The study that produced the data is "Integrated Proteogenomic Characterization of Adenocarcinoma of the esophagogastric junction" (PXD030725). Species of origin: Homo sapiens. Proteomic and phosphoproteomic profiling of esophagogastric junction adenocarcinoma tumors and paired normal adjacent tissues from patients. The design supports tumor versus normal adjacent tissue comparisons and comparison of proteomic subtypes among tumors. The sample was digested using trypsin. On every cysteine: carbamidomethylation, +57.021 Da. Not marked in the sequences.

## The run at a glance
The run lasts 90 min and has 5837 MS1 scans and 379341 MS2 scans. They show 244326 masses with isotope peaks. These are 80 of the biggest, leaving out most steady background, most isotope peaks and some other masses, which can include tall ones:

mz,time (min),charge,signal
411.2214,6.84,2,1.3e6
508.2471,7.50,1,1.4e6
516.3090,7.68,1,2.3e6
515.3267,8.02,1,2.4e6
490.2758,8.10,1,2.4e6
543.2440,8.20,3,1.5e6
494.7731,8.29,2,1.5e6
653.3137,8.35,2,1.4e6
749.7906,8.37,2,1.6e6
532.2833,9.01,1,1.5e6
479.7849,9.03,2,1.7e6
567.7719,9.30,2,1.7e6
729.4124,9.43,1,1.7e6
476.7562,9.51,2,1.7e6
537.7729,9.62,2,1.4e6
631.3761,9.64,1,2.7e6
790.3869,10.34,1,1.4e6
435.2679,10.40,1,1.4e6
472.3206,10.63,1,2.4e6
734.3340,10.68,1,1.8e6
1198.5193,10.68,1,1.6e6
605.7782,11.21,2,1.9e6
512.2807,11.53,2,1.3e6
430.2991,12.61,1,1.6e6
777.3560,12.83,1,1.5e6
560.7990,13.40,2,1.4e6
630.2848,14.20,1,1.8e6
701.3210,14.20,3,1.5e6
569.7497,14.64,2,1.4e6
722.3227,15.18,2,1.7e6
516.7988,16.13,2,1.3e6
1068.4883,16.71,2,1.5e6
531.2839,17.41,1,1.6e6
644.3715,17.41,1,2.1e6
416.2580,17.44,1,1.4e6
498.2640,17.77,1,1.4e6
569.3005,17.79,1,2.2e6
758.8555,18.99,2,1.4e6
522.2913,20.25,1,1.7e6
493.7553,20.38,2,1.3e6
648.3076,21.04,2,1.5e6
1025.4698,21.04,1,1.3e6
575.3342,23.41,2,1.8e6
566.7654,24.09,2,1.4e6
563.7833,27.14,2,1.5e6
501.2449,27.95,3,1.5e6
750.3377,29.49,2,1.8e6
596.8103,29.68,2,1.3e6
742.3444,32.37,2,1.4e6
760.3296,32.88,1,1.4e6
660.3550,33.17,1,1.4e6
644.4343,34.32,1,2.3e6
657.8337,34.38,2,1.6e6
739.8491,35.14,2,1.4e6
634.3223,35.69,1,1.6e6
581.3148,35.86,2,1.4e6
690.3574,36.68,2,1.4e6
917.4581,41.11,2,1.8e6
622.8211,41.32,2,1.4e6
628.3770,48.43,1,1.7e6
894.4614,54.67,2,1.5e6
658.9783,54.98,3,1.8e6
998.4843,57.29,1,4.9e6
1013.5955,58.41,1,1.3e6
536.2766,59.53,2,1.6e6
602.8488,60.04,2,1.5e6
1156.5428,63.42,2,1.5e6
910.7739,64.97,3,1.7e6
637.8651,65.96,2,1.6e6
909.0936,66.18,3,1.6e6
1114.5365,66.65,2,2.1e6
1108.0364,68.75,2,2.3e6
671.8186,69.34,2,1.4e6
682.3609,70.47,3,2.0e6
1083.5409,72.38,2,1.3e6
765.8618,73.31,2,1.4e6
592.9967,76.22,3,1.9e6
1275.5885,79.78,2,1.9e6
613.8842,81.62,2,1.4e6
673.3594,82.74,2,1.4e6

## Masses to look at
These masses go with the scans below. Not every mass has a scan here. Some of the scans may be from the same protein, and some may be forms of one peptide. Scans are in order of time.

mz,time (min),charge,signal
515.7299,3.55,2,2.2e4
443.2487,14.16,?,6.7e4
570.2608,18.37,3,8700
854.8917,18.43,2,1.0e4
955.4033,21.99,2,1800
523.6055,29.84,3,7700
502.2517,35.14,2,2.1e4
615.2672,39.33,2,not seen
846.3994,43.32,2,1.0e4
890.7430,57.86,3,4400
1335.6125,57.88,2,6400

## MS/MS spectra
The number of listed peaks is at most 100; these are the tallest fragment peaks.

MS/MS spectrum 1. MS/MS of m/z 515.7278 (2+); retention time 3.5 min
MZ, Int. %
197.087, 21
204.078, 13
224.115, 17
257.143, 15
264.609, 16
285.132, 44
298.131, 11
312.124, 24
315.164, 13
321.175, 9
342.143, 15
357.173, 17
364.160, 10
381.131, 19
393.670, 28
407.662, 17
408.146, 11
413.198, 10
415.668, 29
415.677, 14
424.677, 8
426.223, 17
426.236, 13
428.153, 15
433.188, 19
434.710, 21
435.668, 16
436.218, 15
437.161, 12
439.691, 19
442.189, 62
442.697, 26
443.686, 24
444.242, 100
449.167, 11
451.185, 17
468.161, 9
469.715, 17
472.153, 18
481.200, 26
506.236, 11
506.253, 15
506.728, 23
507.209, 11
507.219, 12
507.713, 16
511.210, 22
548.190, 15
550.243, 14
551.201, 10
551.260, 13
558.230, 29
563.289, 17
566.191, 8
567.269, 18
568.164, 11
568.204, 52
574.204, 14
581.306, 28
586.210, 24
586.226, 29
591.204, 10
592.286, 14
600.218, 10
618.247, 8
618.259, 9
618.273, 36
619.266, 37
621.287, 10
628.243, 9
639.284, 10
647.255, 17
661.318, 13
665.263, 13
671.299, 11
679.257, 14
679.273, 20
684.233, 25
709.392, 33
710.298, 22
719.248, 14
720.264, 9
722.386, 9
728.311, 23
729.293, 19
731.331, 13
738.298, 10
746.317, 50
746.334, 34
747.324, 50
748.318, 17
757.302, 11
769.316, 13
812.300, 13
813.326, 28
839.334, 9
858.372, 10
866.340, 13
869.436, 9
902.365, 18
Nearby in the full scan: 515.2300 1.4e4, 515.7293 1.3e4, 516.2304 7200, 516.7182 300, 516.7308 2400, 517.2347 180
Marked peaks: 321.175 y3 +SSK, 481.200 y4 +C, 618.273 y5 +H, 746.317 y6 +Q, 442.189 y7(2+) +H, 285.132 b2 +FH, 413.198 b3 +Q, 550.243 b4 +H, 728.311 y6-H2O, 729.293 y6-NH3, 433.188 y7-H2O(2+), 866.340 b7-H2O, 257.143 a2, 506.728 prec-H2O(2+), 507.219 prec-NH3(2+)
What it could be: {"FHQHCSSK": "high, 99%"}
Source protein: Serine/threonine-protein kinase A-Raf (ARAF, P10398)

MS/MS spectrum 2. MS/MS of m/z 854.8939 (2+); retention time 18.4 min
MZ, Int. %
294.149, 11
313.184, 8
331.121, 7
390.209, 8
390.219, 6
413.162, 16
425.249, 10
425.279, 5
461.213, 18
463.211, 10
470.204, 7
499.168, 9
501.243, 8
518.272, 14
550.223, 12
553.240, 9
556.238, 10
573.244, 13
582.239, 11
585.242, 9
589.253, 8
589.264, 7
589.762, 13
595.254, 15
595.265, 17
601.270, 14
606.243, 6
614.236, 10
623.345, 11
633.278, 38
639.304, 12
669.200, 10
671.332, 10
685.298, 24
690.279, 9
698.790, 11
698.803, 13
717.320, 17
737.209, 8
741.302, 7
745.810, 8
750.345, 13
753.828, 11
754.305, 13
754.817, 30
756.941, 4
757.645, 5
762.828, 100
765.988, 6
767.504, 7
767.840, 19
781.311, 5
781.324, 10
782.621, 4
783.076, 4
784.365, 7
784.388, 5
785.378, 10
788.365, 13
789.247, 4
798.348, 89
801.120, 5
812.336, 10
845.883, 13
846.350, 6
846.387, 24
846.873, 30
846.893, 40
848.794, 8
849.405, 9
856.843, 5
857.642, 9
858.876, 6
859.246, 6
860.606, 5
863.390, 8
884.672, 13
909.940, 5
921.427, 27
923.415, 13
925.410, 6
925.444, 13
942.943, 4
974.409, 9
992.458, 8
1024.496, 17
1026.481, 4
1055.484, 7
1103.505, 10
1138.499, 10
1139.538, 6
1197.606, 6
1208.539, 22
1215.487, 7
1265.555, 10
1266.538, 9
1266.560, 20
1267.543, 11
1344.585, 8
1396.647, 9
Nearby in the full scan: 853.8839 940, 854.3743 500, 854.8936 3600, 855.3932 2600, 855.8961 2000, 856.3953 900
Marked peaks: 470.204 y3 +CYK, 685.298 y5 +NT, 784.365 y6 +V, 921.427 y7 +H, 461.213 y7(2+), 992.458 y8 +A, 1208.539 y10 +SE, 1265.555 y11 +G, 633.278 y11(2+), 698.803 y12(2+) +M, 762.828 y13(2+) +Q, 798.348 y14(2+) +A, 313.184 b3 +IAQ, 501.243 b5 +MG, 717.320 b7 +SE, 788.365 b8 +A, 925.410 b9 +H, 463.211 b9(2+), 1024.496 b10 +V, 553.240 y4-H2O, 1103.505 y9-H2O, 690.279 y12-NH3(2+), 753.828 y13-H2O(2+), 754.305 y13-NH3(2+), 845.883 prec-H2O(2+), 846.387 prec-NH3(2+), 846.893 prec-NH3(2+) isotope
What it could be: {"IAQMGSEAHVNTCYK": "high, 99%"}
Source protein: MOB kinase activator 3A (MOB3A, Q96BX8)

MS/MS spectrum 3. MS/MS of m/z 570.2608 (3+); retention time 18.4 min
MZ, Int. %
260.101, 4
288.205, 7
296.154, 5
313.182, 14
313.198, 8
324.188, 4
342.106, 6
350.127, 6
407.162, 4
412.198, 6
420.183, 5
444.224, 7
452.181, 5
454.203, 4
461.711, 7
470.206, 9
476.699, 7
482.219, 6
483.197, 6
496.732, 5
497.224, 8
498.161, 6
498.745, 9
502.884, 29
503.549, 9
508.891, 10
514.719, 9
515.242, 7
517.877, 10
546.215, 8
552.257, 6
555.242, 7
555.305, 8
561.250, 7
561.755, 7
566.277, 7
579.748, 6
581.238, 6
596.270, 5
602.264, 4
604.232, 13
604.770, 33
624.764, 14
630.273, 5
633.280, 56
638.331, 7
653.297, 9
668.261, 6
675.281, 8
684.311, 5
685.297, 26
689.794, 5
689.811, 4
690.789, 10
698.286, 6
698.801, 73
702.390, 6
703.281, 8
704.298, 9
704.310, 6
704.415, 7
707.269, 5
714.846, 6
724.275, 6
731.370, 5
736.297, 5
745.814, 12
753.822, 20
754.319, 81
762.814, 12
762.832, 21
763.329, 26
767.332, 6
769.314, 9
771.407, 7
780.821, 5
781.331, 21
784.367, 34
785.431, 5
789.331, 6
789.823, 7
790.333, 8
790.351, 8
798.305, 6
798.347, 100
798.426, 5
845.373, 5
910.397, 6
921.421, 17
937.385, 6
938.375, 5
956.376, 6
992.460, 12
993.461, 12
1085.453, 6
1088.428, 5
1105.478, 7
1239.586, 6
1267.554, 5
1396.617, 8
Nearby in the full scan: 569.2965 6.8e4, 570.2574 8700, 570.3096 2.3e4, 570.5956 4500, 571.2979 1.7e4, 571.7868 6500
The same neutral mass as scan 2, at another charge and at about the same time. Shared peaks include scan 2's y5, y6, y7, y8, y11(2+), y12(2+), y13(2+) and y14(2+).
Marked peaks: 470.206 y3 +CYK, 685.297 y5 +NT, 784.367 y6 +V, 921.421 y7 +H, 992.460 y8 +A, 496.732 y8(2+), 561.250 y9(2+) +E, 604.770 y10(2+) +S, 633.280 y11(2+) +G, 698.801 y12(2+) +M, 762.832 y13(2+) +Q, 508.891 y13(3+), 798.347 y14(2+) +A, 313.182 b3 +IAQ, 444.224 b4 +M, 1239.586 b12, 668.261 y5-NH3, 767.332 y6-NH3, 552.257 y9-H2O(2+), 624.764 y11-NH3(2+), 689.794 y12-H2O(2+), 753.822 y13-H2O(2+), 754.319 y13-NH3(2+), 454.203 b9-H2O(2+), 561.755 y9(2+) isotope, 763.329 y13(2+) isotope, 993.461 y8 isotope
What it could be: {"IAQMGSEAHVNTCYK": "high, 99%"}
Source protein: MOB kinase activator 3A (MOB3A, Q96BX8)

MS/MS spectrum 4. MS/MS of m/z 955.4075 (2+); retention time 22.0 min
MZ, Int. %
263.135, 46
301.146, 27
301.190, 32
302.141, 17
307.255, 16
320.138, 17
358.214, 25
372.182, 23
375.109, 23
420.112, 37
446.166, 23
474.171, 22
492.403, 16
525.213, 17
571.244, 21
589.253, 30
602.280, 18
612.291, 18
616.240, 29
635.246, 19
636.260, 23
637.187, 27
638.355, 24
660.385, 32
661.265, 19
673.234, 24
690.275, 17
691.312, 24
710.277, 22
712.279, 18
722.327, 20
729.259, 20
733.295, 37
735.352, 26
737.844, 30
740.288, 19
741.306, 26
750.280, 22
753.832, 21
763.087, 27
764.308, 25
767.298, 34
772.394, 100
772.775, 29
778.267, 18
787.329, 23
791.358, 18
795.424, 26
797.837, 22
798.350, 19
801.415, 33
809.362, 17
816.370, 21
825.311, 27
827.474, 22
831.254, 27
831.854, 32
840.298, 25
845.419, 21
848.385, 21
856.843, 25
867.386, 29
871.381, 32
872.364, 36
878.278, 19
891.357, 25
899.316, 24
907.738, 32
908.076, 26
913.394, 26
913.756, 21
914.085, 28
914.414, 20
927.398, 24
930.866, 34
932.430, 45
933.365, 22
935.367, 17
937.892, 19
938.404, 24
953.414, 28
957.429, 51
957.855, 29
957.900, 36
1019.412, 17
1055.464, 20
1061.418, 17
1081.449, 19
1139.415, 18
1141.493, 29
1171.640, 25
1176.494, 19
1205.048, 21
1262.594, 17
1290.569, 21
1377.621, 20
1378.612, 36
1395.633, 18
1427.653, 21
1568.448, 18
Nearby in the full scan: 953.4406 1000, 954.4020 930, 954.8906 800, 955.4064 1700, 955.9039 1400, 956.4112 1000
Marked peaks: 301.190 y3 +GPK, 358.214 y4 +G, 772.394 y8, 932.430 y9 +C, 1377.621 y13, 797.837 y15(2+) +GC, 891.357 b8, 914.414 y9-H2O, 616.240 b6-H2O
What it could be: {"ISDGCTEQSCPVMSGGPK": "medium, 65%"}
Source protein: MOB kinase activator 3A (MOB3A, Q96BX8), if the peptide is right

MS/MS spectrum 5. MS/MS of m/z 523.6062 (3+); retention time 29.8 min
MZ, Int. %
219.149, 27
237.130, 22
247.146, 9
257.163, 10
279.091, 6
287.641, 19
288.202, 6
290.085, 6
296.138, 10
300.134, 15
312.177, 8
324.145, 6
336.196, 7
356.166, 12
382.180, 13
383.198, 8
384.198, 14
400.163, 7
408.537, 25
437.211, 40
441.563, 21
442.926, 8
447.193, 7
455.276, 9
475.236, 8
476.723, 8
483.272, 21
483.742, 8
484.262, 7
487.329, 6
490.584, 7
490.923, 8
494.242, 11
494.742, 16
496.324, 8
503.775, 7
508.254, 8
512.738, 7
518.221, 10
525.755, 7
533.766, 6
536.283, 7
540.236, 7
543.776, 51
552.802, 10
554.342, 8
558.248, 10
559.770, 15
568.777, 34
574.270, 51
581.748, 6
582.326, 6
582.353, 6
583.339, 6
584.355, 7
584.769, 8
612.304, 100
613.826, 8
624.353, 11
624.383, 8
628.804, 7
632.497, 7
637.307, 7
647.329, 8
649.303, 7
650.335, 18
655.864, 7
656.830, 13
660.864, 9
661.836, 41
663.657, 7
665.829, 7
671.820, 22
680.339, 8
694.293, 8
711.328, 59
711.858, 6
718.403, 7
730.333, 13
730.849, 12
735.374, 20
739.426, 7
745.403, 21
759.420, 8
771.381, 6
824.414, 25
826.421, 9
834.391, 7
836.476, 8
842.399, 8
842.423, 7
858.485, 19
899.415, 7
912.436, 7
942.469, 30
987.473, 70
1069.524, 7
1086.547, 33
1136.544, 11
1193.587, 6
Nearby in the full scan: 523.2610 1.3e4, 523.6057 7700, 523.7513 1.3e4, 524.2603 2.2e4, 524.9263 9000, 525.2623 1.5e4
Marked peaks: 437.211 y3 +FDR, 574.270 y4 +H, 287.641 y4(2+), 711.328 y5 +H, 356.166 y5(2+), 824.414 y6 +I, 987.473 y7 +Y, 494.242 y7(2+), 1086.547 y8 +V, 543.776 y8(2+), 612.304 y9(2+) +H, 408.537 y9(3+), 661.836 y10(2+) +V, 441.563 y10(3+), 735.374 y11(2+) +F, 490.584 y11(3+), 247.146 b2 +VF, 483.272 b4 +VH, 745.403 b6 +VY, 858.485 b7 +I, 694.293 y5-NH3, 1069.524 y8-NH3, 219.149 a2, 455.276 a4, 400.163 HFD internal, 490.923 y11(3+) isotope
What it could be: {"VFVHVYIHHFDR": "high, 99%"}
Source protein: MOB kinase activator 3A (MOB3A, Q96BX8) (or a close relative)

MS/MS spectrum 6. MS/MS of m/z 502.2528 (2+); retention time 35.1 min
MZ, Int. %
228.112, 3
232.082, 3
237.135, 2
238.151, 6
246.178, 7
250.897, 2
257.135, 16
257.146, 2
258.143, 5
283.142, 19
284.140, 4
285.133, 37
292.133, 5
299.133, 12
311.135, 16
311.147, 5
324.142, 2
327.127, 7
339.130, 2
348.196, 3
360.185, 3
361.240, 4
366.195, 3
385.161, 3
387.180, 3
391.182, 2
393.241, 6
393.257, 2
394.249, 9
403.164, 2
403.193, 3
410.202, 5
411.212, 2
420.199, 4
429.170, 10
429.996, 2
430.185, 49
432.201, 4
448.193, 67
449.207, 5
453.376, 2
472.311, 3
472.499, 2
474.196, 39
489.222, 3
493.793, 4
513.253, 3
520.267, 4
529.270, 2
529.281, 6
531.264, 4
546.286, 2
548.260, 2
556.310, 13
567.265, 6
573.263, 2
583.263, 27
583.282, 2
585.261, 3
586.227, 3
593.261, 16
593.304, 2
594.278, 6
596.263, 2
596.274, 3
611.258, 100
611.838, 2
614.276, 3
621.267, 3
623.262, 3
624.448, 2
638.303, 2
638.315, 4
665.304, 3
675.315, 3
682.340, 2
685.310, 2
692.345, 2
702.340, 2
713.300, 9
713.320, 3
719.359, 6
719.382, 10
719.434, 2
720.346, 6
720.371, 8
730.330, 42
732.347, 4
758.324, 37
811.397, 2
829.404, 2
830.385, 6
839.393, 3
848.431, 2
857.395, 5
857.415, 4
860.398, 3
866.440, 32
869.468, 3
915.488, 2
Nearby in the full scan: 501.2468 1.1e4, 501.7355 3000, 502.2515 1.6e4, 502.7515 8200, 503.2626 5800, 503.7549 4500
Marked peaks: 246.178 y2 +VK, 393.241 y3 +F, 556.310 y4 +Y, 360.185 y5(2+) +Y, 866.440 y6 +F, 285.133 b2 +HF, 448.193 b3 +Y, 611.258 b4 +Y, 758.324 b5 +F, 857.395 b6 +V, 702.340 y5-NH3, 430.185 b3-H2O, 839.393 b6-H2O, 257.135 a2, 420.199 a3, 583.263 a4, 730.330 a5, 829.404 a6, 283.142 FY-CO internal, 311.135 FY internal, 474.196 FYY internal, 621.267 FYYF internal
What it could be: {"HFYYFVK": "high, 99%"}
Source protein: MOB kinase activator 3A (MOB3A, Q96BX8)

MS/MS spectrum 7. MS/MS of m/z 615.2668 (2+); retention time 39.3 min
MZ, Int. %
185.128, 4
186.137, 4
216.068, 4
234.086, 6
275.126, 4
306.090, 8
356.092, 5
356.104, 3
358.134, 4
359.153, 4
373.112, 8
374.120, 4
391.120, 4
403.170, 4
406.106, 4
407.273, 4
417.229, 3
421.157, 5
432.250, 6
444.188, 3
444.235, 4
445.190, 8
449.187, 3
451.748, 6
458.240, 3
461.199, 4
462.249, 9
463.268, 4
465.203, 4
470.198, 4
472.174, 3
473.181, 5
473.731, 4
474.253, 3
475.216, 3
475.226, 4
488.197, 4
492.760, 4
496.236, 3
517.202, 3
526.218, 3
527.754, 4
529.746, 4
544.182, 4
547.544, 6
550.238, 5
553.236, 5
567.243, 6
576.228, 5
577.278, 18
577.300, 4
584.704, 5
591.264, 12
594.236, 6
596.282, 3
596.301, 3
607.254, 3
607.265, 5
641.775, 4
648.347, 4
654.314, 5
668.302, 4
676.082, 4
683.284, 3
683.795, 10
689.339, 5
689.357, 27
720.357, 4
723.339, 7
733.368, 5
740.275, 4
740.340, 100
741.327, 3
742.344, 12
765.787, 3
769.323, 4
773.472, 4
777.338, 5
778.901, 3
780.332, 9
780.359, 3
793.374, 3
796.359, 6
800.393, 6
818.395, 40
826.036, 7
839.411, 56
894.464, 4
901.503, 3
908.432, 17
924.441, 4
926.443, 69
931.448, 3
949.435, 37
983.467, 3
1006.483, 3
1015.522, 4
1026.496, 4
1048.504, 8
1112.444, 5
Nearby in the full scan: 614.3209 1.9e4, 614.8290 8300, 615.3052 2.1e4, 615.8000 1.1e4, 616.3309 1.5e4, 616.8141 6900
Marked peaks: 462.249 y4, 577.278 y5 +D, 740.340 y6 +Y, 839.411 y7 +V, 926.443 y8 +S, 391.120 b4, 444.235 y4-H2O, 908.432 y8-H2O, 373.112 b4-H2O, 472.174 b5-H2O
What it could be: {"DGMSVYDSLDK": "high, 99%"}
Source protein: Serine/threonine-protein kinase A-Raf (ARAF, P10398)

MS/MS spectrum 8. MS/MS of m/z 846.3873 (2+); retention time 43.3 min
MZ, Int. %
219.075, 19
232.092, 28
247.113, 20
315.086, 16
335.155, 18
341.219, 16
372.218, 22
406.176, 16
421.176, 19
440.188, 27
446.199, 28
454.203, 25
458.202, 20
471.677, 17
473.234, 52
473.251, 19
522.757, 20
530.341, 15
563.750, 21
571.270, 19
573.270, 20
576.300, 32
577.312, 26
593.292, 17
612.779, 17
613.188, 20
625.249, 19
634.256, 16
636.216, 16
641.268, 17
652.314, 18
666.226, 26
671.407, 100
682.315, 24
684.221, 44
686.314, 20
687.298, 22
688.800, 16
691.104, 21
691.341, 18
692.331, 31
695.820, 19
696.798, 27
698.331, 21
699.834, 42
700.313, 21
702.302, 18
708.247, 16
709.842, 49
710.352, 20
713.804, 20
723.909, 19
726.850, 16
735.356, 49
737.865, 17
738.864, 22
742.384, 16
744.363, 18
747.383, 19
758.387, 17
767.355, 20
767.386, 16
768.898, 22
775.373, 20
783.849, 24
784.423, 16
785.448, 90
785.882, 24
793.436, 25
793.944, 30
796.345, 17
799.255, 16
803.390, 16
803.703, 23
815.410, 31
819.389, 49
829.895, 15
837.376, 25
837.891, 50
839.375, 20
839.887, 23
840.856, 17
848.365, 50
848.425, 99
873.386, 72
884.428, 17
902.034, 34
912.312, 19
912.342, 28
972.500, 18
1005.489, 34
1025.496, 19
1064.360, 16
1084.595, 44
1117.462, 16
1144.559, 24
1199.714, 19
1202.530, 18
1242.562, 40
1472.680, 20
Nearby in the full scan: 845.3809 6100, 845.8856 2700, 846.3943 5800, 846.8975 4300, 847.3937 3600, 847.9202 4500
Marked peaks: 576.300 y6, 691.341 y7 +D, 819.389 y8 +Q, 1005.489 y10 +SV, 726.850 y13(2+) +FYH, 687.298 b5, 873.386 b7 +SV, 446.199 y5-NH3, 837.376 prec-H2O(2+), 837.891 prec-NH3(2+)
What it could be: {"(pyro)-QQFYHSVQDLSGGSR": "fairly high, 90%"}
Source protein: Serine/threonine-protein kinase A-Raf (ARAF, P10398)

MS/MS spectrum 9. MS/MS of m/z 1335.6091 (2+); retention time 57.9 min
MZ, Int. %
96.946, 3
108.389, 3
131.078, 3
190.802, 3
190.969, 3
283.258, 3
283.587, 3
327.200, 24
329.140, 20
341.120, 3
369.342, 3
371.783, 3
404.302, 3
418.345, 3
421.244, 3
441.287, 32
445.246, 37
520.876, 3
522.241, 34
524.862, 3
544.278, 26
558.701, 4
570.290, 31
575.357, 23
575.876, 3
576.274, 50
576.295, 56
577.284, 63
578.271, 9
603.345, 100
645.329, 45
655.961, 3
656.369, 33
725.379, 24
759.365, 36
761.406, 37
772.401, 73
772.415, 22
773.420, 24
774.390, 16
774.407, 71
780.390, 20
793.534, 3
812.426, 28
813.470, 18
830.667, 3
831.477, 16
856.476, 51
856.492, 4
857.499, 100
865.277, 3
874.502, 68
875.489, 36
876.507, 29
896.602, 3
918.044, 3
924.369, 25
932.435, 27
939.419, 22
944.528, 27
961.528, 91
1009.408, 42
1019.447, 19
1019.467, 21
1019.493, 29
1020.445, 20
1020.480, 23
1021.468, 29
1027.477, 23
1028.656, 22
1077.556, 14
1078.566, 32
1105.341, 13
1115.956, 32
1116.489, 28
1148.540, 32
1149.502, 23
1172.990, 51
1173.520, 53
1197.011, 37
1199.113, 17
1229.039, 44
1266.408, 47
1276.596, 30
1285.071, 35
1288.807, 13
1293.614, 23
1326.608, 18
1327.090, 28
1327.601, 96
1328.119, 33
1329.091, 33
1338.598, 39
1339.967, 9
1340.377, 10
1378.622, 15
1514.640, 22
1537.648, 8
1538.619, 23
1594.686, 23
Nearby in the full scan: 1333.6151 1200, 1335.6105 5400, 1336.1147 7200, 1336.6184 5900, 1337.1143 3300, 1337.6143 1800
Marked peaks: 445.246 y5, 576.274 y6 +M, 772.401 y8 +PV, 932.435 y9 +C, 1019.467 y10 +S, 1537.648 y14, 1594.686 y15 +G, 1115.956 y21(2+), 1229.039 y23(2+) +LI, 327.200 b3 +VNL, 603.345 b5 +IY, 761.406 b7 +GT, 874.502 b8 +I, 961.528 b9 +S, 1293.614 b12 +DGC, 856.492 b8-H2O, 944.528 b9-NH3, 1276.596 b12-NH3, 575.357 a5, 1326.608 prec-H2O(2+), 1327.090 prec-NH3(2+)
What it could be: {"VNLIYGTISDGCTEQSCPVMSGGPK": "high, 99%"}
Source protein: MOB kinase activator 3A (MOB3A, Q96BX8)

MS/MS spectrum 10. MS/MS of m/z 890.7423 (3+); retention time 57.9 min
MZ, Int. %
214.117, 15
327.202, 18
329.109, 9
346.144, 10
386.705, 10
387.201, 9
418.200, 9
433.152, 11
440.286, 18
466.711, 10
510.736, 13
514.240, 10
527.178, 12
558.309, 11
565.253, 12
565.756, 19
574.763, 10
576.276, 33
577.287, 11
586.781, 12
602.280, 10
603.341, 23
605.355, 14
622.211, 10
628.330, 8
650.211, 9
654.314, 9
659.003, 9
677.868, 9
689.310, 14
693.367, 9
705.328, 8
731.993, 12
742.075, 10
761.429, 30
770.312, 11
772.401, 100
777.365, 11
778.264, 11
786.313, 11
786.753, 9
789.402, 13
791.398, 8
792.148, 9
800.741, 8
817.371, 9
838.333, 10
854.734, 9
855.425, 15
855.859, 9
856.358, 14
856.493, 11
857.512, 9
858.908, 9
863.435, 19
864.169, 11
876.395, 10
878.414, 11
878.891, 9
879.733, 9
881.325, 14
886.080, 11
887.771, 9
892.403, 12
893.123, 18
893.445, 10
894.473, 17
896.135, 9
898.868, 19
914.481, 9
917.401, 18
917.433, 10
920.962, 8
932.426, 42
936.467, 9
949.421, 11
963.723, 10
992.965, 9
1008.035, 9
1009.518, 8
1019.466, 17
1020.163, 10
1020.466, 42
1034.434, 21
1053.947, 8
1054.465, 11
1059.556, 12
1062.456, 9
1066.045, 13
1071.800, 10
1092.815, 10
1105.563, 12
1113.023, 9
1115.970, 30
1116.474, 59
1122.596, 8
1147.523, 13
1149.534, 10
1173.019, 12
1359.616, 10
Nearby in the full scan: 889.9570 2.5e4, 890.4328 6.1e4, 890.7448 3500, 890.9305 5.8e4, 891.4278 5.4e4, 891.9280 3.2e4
Same neutral mass as scan 9, in a different charge state and at about the same time. The peaks in common include that scan's b3, b5, y6, y8, y9, y10 and y21(2+).
Marked peaks: 576.276 y6, 772.401 y8 +PV, 386.705 y8(2+), 932.426 y9 +C, 466.711 y9(2+), 1019.466 y10 +S, 1147.523 y11 +Q, 689.310 y13(2+) +TE, 898.868 y17(2+), 1034.434 y20(2+) +GTI, 1115.970 y21(2+) +Y, 214.117 b2 +VN, 327.202 b3 +L, 440.286 b4 +I, 603.341 b5 +Y, 761.429 b7 +GT, 565.253 y11-H2O(2+), 565.756 y11-NH3(2+), 1359.616 y13-H2O, 856.493 b8-H2O, 1059.556 b10-NH3, 1116.474 y21(2+) isotope
What it could be: {"VNLIYGTISDGCTEQSCPVMSGGPK": "high, 99%"}
Source protein: MOB kinase activator 3A (MOB3A, Q96BX8)

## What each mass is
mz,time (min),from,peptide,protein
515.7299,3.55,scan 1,FHQHCSSK,ARAF
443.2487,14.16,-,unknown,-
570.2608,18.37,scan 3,IAQMGSEAHVNTCYK,MOB3A
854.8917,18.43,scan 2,IAQMGSEAHVNTCYK,MOB3A
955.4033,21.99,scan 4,ISDGCTEQSCPVMSGGPK (uncertain),"MOB3A, if the peptide is right"
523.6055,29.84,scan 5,VFVHVYIHHFDR,MOB3A (or a close relative)
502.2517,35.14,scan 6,HFYYFVK,MOB3A
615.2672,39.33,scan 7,DGMSVYDSLDK,ARAF
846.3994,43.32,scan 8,(pyro)-QQFYHSVQDLSGGSR,ARAF
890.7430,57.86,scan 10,VNLIYGTISDGCTEQSCPVMSGGPK,MOB3A
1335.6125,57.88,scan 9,VNLIYGTISDGCTEQSCPVMSGGPK,MOB3A

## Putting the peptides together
- Scans 1, 7 and 8: 3 peptides of Serine/threonine-protein kinase A-Raf (ARAF, P10398). These scans cover residues 37-47, 132-139 and 152-166 of its 606 residues.
- Scans 2, 3, 5, 6, 9 and 10: 4 peptides of MOB kinase activator 3A (MOB3A, Q96BX8). These scans cover residues 72-96 and 162-195 of its 217 residues. 1 of the peptides could also come from a close relative. Scan 4 may belong here too.